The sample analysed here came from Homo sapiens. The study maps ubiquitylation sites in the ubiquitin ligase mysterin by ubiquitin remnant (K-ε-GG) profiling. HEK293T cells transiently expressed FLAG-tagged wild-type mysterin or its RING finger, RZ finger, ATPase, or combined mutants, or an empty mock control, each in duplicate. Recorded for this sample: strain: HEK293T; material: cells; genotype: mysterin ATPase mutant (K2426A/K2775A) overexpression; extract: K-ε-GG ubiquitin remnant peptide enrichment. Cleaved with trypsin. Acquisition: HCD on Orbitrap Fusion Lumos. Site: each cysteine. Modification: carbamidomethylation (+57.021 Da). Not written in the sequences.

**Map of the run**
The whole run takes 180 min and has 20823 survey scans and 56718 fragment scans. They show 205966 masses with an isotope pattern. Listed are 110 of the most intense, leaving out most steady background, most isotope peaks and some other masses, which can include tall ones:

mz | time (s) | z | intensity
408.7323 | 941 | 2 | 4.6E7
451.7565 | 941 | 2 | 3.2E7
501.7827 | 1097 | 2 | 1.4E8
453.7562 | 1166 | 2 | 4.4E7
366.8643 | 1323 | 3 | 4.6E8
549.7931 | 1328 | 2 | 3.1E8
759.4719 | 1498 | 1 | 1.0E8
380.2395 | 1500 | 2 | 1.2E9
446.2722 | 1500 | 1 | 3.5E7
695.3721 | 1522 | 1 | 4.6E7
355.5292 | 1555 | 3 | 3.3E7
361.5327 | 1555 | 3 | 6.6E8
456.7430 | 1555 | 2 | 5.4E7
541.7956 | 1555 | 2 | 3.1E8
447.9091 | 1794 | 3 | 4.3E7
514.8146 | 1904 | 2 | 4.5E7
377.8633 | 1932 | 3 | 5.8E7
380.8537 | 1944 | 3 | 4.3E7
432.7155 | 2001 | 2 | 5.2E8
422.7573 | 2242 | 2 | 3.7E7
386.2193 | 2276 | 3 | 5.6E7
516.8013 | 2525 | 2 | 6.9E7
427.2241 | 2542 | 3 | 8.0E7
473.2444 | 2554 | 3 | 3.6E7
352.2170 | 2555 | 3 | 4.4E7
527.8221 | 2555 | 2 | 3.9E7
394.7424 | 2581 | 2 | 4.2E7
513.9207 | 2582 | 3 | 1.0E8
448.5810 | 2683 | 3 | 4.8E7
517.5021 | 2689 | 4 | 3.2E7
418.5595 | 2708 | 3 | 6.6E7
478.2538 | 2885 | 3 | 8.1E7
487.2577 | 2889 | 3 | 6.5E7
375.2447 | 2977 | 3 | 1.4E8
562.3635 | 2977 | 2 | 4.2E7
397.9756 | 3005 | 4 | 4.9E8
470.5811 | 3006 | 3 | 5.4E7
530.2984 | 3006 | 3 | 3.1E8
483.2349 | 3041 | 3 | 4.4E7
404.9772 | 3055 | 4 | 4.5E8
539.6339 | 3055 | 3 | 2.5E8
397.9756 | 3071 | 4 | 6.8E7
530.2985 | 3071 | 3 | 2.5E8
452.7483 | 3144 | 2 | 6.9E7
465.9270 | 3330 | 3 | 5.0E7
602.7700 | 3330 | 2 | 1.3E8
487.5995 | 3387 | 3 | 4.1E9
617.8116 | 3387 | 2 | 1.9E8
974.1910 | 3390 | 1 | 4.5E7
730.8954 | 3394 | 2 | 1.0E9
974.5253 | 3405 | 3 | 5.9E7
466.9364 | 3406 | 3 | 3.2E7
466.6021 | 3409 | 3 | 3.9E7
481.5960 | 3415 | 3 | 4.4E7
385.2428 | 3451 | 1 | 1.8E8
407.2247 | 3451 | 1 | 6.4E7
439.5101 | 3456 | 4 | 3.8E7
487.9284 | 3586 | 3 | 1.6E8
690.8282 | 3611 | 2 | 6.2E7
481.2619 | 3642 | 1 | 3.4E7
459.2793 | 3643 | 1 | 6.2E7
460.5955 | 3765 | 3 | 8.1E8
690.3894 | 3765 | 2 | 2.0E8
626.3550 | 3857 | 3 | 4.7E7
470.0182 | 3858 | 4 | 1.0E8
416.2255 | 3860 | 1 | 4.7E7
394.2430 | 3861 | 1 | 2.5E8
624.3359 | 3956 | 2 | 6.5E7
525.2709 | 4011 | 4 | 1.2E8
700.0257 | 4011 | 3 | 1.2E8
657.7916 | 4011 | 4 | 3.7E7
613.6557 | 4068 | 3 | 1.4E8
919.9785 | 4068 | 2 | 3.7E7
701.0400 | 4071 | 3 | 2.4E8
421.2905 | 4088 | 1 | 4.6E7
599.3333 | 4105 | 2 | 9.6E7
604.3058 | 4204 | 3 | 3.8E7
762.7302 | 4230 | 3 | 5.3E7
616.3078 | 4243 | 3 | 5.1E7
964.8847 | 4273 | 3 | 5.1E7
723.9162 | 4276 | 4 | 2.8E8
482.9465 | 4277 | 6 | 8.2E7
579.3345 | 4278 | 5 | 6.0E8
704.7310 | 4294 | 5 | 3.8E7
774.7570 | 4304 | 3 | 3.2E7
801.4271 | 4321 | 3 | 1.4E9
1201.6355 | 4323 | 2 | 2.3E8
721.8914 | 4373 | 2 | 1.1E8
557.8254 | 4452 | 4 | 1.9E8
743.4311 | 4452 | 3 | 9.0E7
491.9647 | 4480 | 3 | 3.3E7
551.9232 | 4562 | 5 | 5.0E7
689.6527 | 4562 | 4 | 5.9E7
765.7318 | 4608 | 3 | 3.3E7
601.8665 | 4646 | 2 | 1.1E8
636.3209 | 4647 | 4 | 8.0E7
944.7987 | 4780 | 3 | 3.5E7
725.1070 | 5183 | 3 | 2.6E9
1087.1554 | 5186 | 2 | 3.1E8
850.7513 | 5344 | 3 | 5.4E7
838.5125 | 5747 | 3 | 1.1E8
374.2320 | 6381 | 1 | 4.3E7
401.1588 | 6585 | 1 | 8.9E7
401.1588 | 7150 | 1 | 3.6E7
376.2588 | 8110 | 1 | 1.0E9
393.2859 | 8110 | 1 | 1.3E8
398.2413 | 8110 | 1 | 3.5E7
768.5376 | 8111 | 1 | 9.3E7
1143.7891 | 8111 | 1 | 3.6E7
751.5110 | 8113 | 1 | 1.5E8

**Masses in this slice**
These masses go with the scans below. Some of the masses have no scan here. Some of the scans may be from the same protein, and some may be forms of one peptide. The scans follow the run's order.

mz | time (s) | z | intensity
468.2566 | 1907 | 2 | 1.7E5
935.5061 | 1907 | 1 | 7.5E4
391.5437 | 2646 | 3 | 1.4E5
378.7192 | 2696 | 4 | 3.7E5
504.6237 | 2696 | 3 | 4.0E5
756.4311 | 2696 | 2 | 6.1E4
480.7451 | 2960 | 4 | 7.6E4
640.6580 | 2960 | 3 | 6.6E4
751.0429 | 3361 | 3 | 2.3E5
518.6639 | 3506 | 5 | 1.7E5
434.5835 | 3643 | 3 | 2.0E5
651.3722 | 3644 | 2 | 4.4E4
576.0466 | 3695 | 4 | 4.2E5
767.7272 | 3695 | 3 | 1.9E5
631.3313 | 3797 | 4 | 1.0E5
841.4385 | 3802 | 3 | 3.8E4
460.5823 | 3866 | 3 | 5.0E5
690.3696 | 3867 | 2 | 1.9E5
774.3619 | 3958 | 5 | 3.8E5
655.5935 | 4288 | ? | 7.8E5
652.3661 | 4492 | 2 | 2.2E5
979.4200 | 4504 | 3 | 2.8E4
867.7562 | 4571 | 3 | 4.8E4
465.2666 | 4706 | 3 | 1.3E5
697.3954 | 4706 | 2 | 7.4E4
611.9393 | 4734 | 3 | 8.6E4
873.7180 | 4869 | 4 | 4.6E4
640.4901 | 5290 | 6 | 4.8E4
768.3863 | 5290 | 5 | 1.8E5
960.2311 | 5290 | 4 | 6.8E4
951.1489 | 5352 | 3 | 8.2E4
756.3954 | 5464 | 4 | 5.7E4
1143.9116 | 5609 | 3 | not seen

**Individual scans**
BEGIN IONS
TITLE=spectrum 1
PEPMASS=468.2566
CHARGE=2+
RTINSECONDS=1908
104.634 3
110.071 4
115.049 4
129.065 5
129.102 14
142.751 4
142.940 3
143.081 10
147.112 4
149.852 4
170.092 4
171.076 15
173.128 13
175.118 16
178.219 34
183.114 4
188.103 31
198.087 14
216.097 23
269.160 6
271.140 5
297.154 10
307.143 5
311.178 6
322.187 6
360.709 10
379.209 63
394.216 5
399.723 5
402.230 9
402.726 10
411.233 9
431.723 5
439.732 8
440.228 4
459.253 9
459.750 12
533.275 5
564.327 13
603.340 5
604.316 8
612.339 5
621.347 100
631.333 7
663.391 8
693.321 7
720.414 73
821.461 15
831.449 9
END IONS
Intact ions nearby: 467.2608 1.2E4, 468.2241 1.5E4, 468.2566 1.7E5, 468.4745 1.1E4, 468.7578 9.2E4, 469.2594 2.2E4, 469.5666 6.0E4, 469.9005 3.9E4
Rank 1: NTVK[+114.0429]GFR
ID confidence: high, 99%
Other possibilities: nothing close
Protein: Signal transducer and activator of transcription 1-alpha/beta (STAT1, P42224)
Peaks accounted for:
y1 175.118
a2 188.103
b2-H2O 198.087
b2 216.097
b3-H2O 297.154
y4²⁺ 311.178
y2 322.187
y5²⁺ 360.709
y3 379.209
y6-H2O²⁺ 402.230
y6-NH3²⁺ 402.726
y6²⁺ 411.233
parent-H2O²⁺ 459.253
y4-NH3 604.316
y4 621.347
y5 720.414
y6 821.461

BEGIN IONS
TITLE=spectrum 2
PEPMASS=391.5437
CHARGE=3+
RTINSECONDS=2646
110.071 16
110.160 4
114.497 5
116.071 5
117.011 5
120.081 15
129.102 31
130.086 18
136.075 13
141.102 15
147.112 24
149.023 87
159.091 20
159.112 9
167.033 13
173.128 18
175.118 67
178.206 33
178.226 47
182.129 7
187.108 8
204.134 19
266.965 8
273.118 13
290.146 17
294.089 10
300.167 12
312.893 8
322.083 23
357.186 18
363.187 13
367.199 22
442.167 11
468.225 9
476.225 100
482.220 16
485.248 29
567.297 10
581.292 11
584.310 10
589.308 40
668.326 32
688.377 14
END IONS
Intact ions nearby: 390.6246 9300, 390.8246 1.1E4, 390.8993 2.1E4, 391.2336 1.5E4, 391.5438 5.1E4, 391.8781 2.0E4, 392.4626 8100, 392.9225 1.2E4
Rank 1: NK[+114.0429]QVLWDR
ID confidence: high, 99%
Other possibilities: nothing close
Protein: Signal transducer and activator of transcription 1-alpha/beta (STAT1, P42224)
Peaks accounted for:
imm. W 159.091
y1 175.118
y2-NH3 273.118
y2 290.146
b2 357.186
b3-NH3 468.225
y3 476.225
b3 485.248
b4 584.310
y4 589.308
y5 688.377

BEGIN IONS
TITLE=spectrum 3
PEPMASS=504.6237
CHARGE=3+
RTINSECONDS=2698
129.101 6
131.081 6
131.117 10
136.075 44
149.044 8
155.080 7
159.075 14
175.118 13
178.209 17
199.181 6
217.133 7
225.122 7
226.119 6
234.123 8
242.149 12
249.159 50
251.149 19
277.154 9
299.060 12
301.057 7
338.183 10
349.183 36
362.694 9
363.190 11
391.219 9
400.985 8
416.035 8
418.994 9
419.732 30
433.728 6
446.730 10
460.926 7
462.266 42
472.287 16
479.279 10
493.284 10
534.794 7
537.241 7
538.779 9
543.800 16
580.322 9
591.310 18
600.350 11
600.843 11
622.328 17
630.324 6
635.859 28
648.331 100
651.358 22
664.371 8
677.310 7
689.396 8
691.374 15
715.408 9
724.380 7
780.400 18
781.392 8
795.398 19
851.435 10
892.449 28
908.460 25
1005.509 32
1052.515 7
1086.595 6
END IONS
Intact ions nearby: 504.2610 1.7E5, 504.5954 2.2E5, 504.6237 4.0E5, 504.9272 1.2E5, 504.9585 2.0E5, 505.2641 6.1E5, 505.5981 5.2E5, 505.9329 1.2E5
Rank 1: LQALEK[+114.0429]DKPSLR
ID confidence: fairly high, 90%
Other possibilities: LQALEKDK[+114.0429]PSLR - very low, 5%
Protein: Ribonuclease inhibitor (RNH1, P13489)
Peaks accounted for, taking the likeliest candidate:
y1 175.118
b2-NH3 225.122
b2 242.149
y4 472.287
y7²⁺ 479.279
y8-H2O²⁺ 534.794
y8²⁺ 543.800
y10²⁺ 635.859
y11-NH3²⁺ 691.374
y6 715.408
y8 1086.595

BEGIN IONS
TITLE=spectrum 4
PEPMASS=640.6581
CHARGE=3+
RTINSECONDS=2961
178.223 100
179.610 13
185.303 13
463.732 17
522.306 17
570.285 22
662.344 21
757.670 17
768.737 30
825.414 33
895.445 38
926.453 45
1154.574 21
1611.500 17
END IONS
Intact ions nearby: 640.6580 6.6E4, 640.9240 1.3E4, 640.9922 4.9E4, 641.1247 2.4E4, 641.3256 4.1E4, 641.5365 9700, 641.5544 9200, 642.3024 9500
Rank 1: MNRPAPVEVTYK[+114.0429]NMR
ID confidence: fairly high, 90%
Other possibilities: nothing close
Protein: Protein tyrosine phosphatase type IVA 1 (PTP4A1, Q93096)
Peaks accounted for:
y6²⁺ 463.732
b5 570.285
y4 662.344
y5 825.414
b8 895.445
y6 926.453
y8 1154.574

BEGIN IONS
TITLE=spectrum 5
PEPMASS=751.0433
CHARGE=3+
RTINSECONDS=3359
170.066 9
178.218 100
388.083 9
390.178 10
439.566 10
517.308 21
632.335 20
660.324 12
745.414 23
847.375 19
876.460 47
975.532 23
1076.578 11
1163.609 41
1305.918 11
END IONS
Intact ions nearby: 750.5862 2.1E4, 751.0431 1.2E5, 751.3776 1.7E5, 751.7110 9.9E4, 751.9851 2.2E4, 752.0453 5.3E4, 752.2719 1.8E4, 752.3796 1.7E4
Rank 1: FNQAQSGNIQSTVMLDK[+114.0429]QK
ID confidence: high, 98%
Other possibilities: nothing close
Protein: Signal transducer and activator of transcription 1-alpha/beta (STAT1, P42224)
Peaks accounted for:
b3 390.178
y3 517.308
y4 632.335
y5 745.414
b8 847.375
y6 876.460
y7 975.532
y8 1076.578
y9 1163.609

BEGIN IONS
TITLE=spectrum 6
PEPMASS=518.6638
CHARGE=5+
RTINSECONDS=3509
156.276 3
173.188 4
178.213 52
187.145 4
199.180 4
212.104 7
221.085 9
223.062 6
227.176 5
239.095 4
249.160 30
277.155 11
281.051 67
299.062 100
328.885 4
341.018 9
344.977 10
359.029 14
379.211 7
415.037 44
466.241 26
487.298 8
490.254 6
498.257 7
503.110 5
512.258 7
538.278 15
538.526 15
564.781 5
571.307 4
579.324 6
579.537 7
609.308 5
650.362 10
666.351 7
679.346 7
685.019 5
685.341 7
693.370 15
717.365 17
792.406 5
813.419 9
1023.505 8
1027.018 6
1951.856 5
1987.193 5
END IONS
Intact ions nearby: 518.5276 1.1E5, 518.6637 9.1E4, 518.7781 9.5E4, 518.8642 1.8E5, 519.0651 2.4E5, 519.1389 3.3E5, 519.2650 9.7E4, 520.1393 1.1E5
Rank 1: YLYPNIDK[+114.0429]DHAFGKYYSRPK
ID confidence: medium, 65%
Other possibilities: YLYPNIDKDHAFGK[+114.0429]YYSRPK - very low, 25%
Protein: Signal transducer and activator of transcription 1-alpha/beta (STAT1, P42224)
Peaks accounted for, taking the likeliest candidate:
a2 249.160
b2 277.155
y4 487.298
y12³⁺ 490.254
y14³⁺ 609.308
y5 650.362
y16³⁺ 685.019
y17³⁺ 717.365
y6 813.419
y16²⁺ 1027.018

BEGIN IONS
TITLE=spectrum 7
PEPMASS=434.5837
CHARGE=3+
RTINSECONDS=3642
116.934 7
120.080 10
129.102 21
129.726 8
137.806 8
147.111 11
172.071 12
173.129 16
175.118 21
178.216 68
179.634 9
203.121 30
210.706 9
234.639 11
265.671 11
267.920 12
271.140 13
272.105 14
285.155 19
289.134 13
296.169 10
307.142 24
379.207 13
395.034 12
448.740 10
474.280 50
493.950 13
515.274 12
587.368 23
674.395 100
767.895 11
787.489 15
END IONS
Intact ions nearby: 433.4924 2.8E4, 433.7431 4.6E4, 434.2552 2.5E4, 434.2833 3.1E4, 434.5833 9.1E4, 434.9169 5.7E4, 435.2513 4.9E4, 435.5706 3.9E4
Rank 1: MVGNLLSLGK[+114.0429]R
ID confidence: high, 99%
Other possibilities: nothing close
Protein: F-box only protein 21 (FBXO21, O94952)
Peaks accounted for:
internal GN 172.071
y1 175.118
a2 203.121
internal VGN 271.140
internal GNL 285.155
y3 474.280
b5 515.274
y4 587.368
y5 674.395
y6 787.489

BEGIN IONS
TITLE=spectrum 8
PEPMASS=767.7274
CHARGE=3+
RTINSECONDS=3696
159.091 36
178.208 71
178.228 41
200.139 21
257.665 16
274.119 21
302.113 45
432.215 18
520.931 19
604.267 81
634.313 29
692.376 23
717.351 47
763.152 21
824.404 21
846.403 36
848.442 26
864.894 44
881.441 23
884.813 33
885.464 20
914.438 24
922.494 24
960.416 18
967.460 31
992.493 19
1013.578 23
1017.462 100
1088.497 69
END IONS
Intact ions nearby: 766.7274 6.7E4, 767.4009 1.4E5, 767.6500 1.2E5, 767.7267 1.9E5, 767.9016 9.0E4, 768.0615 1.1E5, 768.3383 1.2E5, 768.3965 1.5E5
Rank 1: AKESLK[+114.0429]ELSLAGNELGDEGAR
ID confidence: fairly high, 85%
Other possibilities: AK[+114.0429]ESLKELSLAGNELGDEGAR - very low, 5%
Protein: Ribonuclease inhibitor (RNH1, P13489)
Peaks accounted for, taking the likeliest candidate:
b2 200.139
y4 432.215
y6 604.267
y7 717.351
y8 846.403
b8 1013.578
y10 1017.462
y11 1088.497

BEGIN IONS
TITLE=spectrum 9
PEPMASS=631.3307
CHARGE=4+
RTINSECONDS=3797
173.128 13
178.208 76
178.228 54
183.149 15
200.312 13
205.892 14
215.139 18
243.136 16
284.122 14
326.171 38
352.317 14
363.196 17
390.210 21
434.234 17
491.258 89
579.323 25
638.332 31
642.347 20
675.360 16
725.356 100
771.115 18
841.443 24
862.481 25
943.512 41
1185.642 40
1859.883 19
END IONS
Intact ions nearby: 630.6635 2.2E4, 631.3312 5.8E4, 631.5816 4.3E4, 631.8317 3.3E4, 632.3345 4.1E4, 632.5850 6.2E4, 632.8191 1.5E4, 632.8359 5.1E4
Rank 1: LEPHK[+114.0429]PQQIPIDSTVSFGASTR
ID confidence: fairly high, 90%
Other possibilities: nothing close
Protein: Nuclear inhibitor of protein phosphatase 1 (PPP1R8, Q12972)
Peaks accounted for:
a2 215.139
b2 243.136
internal PID 326.171
y3 363.196
y4 434.234
y5 491.258
y6 638.332
y7 725.356
b14-NH3²⁺ 841.443
b9 1185.642

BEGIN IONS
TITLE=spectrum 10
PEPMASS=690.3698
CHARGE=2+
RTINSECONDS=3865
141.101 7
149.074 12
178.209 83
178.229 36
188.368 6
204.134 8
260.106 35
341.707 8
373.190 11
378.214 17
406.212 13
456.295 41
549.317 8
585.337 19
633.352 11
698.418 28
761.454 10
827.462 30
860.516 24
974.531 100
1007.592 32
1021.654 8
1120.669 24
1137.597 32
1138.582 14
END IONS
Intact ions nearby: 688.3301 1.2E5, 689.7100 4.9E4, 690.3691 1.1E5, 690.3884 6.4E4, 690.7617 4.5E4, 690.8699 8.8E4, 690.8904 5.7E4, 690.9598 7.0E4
Rank 1: K[+114.0429]YFELEPLAR
ID confidence: high, 99%
Other possibilities: nothing close
Protein: ADP-ribosylation factor-like protein 15 (ARL15, Q9NXU5)
Peaks accounted for:
a2 378.214
b2 406.212
y4 456.295
y5 585.337
y6 698.418
y7 827.462
y8 974.531
y9 1137.597

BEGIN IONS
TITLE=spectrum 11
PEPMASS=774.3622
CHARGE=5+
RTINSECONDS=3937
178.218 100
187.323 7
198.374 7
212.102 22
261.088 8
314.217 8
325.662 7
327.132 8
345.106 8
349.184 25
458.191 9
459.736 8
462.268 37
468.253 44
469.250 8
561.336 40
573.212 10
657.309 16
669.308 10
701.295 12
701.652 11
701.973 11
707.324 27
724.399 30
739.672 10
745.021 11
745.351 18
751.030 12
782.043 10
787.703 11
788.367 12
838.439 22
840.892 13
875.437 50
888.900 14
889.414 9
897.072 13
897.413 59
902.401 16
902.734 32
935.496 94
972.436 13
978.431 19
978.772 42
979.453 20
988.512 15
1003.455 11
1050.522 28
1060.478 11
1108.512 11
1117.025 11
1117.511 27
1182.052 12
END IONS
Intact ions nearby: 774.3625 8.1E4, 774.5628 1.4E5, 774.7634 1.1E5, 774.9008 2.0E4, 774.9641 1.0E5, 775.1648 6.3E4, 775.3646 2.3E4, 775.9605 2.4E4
Rank 1: HGGYK[+114.0429]PSDEHKTDLNPDNLQGGDDLDPNYVLSSR
ID confidence: medium, 80%
Other possibilities: HGGYKPSDEHK[+114.0429]TDLNPDNLQGGDDLDPNYVLSSR - very low, 5%
Protein: Creatine kinase B-type (CKB, P12277)
Peaks accounted for, taking the likeliest candidate:
internal NP 212.102
internal NPD 327.132
internal GGDD 345.106
y3 349.184
y8-NH3²⁺ 459.736
y4 462.268
y8²⁺ 468.253
y5 561.336
b5 657.309
b17³⁺ 669.308
b18³⁺ 707.324
y6 724.399
b19³⁺ 745.021
y14-H2O²⁺ 745.351
b20³⁺ 787.703
y7 838.439
b15-NH3²⁺ 888.900
b15²⁺ 897.413
b24³⁺ 902.401
b24³⁺ 13C 902.734
y8 935.496
b26³⁺ 978.431
b26³⁺ 13C 978.772
b17²⁺ 1003.455
y9 1050.522
b18²⁺ 1060.478
b19-NH3²⁺ 1108.512
b19²⁺ 1117.025

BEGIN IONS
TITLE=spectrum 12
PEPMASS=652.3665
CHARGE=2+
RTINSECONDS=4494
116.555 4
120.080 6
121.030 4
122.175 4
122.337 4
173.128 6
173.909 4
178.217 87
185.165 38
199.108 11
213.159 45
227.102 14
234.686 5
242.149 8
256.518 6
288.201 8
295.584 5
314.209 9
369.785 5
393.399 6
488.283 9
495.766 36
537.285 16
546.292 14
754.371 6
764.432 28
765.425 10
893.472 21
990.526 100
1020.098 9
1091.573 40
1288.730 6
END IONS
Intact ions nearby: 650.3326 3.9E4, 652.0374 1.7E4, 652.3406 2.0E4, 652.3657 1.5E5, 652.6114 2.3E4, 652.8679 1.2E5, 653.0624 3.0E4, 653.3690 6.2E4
Rank 1: VLTPELYAELR
ID confidence: high, 99%
Other possibilities: nothing close
Protein: Creatine kinase B-type (CKB, P12277)
Peaks accounted for:
a2 185.165
internal TP 199.108
b2 213.159
internal PE 227.102
y2 288.201
b3 314.209
y4 488.283
y8²⁺ 495.766
y9-H2O²⁺ 537.285
y9²⁺ 546.292
y6 764.432
y7 893.472
y8 990.526
y9 1091.573

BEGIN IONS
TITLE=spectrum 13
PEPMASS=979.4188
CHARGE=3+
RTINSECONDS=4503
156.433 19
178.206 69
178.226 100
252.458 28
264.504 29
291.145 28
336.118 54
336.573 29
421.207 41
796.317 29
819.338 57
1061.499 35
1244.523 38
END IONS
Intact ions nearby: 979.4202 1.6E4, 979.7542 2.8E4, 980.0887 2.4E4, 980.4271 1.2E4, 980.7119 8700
Rank 1: YGDINFDDLNSEQSYNK[+114.0429]SFCYSR
ID confidence: low, 60%
Other possibilities: nothing close
Protein: Retinol dehydrogenase 14 (RDH14, Q9HBH5), if the peptide is right
Peaks accounted for:
b3 336.118
y6 819.338
y7 1061.499
y19²⁺ 1244.523

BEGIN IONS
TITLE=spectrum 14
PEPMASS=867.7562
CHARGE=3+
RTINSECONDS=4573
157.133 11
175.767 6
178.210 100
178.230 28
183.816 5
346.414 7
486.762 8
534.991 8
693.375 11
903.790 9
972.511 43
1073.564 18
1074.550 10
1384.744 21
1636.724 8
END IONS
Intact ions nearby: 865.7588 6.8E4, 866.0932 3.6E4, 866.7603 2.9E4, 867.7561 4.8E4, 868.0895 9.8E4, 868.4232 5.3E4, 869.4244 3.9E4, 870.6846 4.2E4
Rank 1: ALSDDGVSDLEDPTLTPLK[+114.0429]DTER
ID confidence: low, 60%
Other possibilities: nothing close
Protein: Gasdermin-E (GSDME, O60443), if the peptide is right
Peaks accounted for:
a2 157.133
y7²⁺ 486.762
y7 972.511
y8 1073.564
y11 1384.744

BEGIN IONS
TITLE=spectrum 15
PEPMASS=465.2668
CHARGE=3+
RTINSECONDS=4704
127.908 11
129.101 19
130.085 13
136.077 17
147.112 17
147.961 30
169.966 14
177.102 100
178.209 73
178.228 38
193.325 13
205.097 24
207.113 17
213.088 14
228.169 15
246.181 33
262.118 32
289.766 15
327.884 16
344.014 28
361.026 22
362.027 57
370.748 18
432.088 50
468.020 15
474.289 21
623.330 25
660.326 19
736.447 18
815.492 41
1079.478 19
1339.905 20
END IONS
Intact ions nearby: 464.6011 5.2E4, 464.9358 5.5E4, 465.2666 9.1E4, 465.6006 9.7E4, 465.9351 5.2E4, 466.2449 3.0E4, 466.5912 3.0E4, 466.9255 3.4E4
Rank 1: GFGFGLVK[+114.0429]LDVK
ID confidence: high, 99%
Other possibilities: nothing close
Protein: Non-selective voltage-gated ion channel VDAC2 (VDAC2, P45880)
Peaks accounted for:
y1-H2O 129.101
y1-NH3 130.085
y1 147.112
a2 177.102
b2 205.097
y2-H2O 228.169
y2 246.181
b3 262.118
y4 474.289
y6 815.492

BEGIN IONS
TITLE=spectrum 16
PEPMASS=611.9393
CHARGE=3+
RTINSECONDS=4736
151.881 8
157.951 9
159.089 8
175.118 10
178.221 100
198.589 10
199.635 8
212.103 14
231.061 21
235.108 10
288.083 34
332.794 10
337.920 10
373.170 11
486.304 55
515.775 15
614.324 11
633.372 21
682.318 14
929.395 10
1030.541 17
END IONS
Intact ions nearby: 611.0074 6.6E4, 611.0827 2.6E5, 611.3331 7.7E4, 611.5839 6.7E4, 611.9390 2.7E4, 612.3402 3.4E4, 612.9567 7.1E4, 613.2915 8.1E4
Rank 1: no reliable match

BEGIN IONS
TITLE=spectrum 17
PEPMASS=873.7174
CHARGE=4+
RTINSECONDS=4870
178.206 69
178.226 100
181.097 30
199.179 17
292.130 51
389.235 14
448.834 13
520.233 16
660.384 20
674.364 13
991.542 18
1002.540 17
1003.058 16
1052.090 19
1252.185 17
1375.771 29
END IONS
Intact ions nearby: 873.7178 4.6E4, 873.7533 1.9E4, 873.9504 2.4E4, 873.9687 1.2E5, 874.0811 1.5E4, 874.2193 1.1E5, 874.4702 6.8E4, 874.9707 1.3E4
Rank 1: YQLDPTASISAK[+114.0429]VNNSSLIGVGYTQTLRPGVK
ID confidence: low, 60%
Other possibilities: nothing close
Protein: Non-selective voltage-gated ion channel VDAC2 (VDAC2, P45880), if the peptide is right
Peaks accounted for:
b2 292.130
y28³⁺ 991.542
y19²⁺ 1002.540
y20²⁺ 1052.090
y23²⁺ 1252.185
y13 1375.771

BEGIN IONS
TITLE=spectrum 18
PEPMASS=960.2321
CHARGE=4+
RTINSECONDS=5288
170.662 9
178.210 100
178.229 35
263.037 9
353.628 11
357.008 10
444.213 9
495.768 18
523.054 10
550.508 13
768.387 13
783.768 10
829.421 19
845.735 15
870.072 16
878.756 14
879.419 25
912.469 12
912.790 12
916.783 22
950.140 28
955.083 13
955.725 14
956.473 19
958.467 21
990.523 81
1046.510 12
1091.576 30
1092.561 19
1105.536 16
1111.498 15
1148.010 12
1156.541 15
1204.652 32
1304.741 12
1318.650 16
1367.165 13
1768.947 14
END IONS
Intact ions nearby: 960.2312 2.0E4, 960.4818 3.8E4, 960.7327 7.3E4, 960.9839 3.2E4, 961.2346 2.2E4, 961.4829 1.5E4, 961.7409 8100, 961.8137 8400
Relative to scan 12, the neutral mass is about 2534.18 Da heavier. The peaks in common include that scan's y8, y8²⁺ and y9.
Rank 1: LRFPAEDEFPDLSAHNNHMAK[+114.0429]VLTPELYAELR
ID confidence: fairly high, 90%
Other possibilities: nothing close
Protein: Creatine kinase B-type (CKB, P12277)
Peaks accounted for:
y8²⁺ 495.768
b7 829.421
b21³⁺ 845.735
b22³⁺ 878.756
b24³⁺ 950.140
parent-H2O⁴⁺ 955.725
b8 958.467
y8 990.523
y9 1091.576
b9 1105.536
b19²⁺ 1111.498
y10 1204.652
y22²⁺ 1318.650

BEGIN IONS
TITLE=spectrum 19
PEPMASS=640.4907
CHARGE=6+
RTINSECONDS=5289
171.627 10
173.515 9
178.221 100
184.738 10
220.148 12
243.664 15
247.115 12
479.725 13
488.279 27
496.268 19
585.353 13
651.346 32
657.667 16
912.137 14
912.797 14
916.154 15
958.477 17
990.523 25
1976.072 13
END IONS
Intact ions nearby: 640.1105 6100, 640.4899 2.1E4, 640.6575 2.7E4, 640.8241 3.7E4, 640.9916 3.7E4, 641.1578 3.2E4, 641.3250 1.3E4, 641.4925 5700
Rank 1: LRFPAEDEFPDLSAHNNHMAK[+114.0429]VLTPELYAELR
ID confidence: low, 60%
Other possibilities: nothing close
Protein: Creatine kinase B-type (CKB, P12277), if the peptide is right
Peaks accounted for:
y4 488.279
b5 585.353
y5 651.346
b8 958.477
y8 990.523

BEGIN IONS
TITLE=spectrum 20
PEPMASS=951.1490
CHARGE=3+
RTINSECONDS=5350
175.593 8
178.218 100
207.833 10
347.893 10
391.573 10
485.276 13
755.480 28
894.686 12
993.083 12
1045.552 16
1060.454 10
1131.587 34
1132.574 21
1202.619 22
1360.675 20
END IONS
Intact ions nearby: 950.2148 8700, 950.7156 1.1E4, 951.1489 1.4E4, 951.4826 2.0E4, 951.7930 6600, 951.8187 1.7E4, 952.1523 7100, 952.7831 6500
Rank 1: LEK[+114.0429]LQLEYCSLSAASCEPLASVLR
ID confidence: low, 60%
Other possibilities: nothing close
Protein: Ribonuclease inhibitor (RNH1, P13489), if the peptide is right
Peaks accounted for:
b3 485.276
y7 755.480
b8 1131.587
y11 1202.619
y13 1360.675

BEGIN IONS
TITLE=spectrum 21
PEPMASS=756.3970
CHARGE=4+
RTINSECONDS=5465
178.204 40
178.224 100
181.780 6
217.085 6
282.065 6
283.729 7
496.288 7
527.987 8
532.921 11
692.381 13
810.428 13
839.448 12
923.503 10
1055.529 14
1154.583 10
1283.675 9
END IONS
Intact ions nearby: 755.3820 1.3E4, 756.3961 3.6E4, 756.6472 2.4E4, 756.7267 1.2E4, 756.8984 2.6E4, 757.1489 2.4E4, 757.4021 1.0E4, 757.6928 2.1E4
Rank 1: DLKPENLLIDQQGYIQVTDFGFAK[+114.0429]R
ID confidence: medium, 75%
Other possibilities: DLKPENLLIDQQGYLQVTDFGFAK[+114.0429]R - very low, 15%
Protein: cAMP-dependent protein kinase catalytic subunit alpha (PRKACA, P17612) (or a close relative)
Peaks accounted for, taking the likeliest candidate:
y5 692.381
b7 810.428
y6 839.448
b8 923.503
y8 1055.529
y9 1154.583

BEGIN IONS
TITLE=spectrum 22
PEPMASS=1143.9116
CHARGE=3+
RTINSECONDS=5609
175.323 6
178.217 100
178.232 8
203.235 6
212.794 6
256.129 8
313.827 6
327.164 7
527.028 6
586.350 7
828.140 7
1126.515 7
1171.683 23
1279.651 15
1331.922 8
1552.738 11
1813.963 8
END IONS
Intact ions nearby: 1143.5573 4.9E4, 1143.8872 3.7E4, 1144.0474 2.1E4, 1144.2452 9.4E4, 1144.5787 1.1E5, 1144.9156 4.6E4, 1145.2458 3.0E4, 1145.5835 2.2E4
Rank 1: [+42.0106]-AAAANSGSSLPLFDCPTWAGK[+114.0429]PPPGLHLDVVK
ID confidence: low, 60%
Other possibilities: nothing close
Protein: Nuclear inhibitor of protein phosphatase 1 (PPP1R8, Q12972), if the peptide is right
Peaks accounted for:
b3 256.129
b4 327.164
y11²⁺ 586.350
y11 1171.683
y22²⁺ 1279.651

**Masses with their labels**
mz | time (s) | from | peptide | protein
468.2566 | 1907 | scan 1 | NTVK[+114.0429]GFR | STAT1
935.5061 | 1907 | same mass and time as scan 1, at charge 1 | NTVK[+114.0429]GFR | STAT1
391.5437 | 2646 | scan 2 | NK[+114.0429]QVLWDR | STAT1
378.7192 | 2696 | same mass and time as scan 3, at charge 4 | LQALEK[+114.0429]DKPSLR (site uncertain) | RNH1
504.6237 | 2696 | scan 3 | LQALEK[+114.0429]DKPSLR (site uncertain) | RNH1
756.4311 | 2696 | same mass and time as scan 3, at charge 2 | LQALEK[+114.0429]DKPSLR (site uncertain) | RNH1
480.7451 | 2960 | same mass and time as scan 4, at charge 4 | MNRPAPVEVTYK[+114.0429]NMR | PTP4A1
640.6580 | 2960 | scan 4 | MNRPAPVEVTYK[+114.0429]NMR | PTP4A1
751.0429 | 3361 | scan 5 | FNQAQSGNIQSTVMLDK[+114.0429]QK | STAT1
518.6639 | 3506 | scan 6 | YLYPNIDK[+114.0429]DHAFGKYYSRPK (site uncertain) | STAT1
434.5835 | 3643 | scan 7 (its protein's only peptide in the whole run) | MVGNLLSLGK[+114.0429]R | FBXO21 (rests on one peptide)
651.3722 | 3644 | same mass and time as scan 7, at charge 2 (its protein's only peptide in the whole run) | MVGNLLSLGK[+114.0429]R | FBXO21 (rests on one peptide)
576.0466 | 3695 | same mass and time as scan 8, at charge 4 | AKESLK[+114.0429]ELSLAGNELGDEGAR (site uncertain) | RNH1
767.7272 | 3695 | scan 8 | AKESLK[+114.0429]ELSLAGNELGDEGAR (site uncertain) | RNH1
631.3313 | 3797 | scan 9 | LEPHK[+114.0429]PQQIPIDSTVSFGASTR | PPP1R8
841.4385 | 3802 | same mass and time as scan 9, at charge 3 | LEPHK[+114.0429]PQQIPIDSTVSFGASTR | PPP1R8
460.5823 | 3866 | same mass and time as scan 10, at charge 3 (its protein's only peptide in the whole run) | K[+114.0429]YFELEPLAR | ARL15 (rests on one peptide)
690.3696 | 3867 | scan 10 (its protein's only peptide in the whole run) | K[+114.0429]YFELEPLAR | ARL15 (rests on one peptide)
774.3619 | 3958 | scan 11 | HGGYK[+114.0429]PSDEHKTDLNPDNLQGGDDLDPNYVLSSR (site uncertain) | CKB
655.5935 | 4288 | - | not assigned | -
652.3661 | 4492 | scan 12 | VLTPELYAELR | CKB
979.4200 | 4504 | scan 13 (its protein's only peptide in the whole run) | YGDINFDDLNSEQSYNK[+114.0429]SFCYSR (uncertain) | RDH14, if the peptide is right (rests on one peptide)
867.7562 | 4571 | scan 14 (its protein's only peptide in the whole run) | ALSDDGVSDLEDPTLTPLK[+114.0429]DTER (uncertain) | GSDME, if the peptide is right (rests on one peptide)
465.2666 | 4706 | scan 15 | GFGFGLVK[+114.0429]LDVK | VDAC2
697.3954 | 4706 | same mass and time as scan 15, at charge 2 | GFGFGLVK[+114.0429]LDVK | VDAC2
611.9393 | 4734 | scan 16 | not assigned | -
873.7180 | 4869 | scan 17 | YQLDPTASISAK[+114.0429]VNNSSLIGVGYTQTLRPGVK (uncertain) | VDAC2, if the peptide is right
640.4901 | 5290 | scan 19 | LRFPAEDEFPDLSAHNNHMAK[+114.0429]VLTPELYAELR (uncertain) | CKB, if the peptide is right
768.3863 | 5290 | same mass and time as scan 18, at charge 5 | LRFPAEDEFPDLSAHNNHMAK[+114.0429]VLTPELYAELR | CKB
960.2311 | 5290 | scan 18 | LRFPAEDEFPDLSAHNNHMAK[+114.0429]VLTPELYAELR | CKB
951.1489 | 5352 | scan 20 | LEK[+114.0429]LQLEYCSLSAASCEPLASVLR (uncertain) | RNH1, if the peptide is right
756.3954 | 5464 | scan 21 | DLKPENLLIDQQGYIQVTDFGFAK[+114.0429]R (I or L uncertain) | PRKACA (or a close relative)
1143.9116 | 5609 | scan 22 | [+42.0106]-AAAANSGSSLPLFDCPTWAGK[+114.0429]PPPGLHLDVVK (uncertain) | PPP1R8, if the peptide is right

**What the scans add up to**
- Scans 1, 2, 5 and 6: 4 peptides of Signal transducer and activator of transcription 1-alpha/beta (STAT1, P42224). These scans cover residues 122-140, 297-304, 372-378 and 666-685 of its 750 residues.
- Scans 3 and 8: 2 peptides of Ribonuclease inhibitor (RNH1, P13489). These scans cover residues 282-302 and 447-458 of its 461 residues. Scan 20 may belong here too.
- Scans 11, 12 and 18: 3 peptides of Creatine kinase B-type (CKB, P12277). These scans cover residues 12-43 and 97-130 of its 381 residues. Scan 19 may belong here too.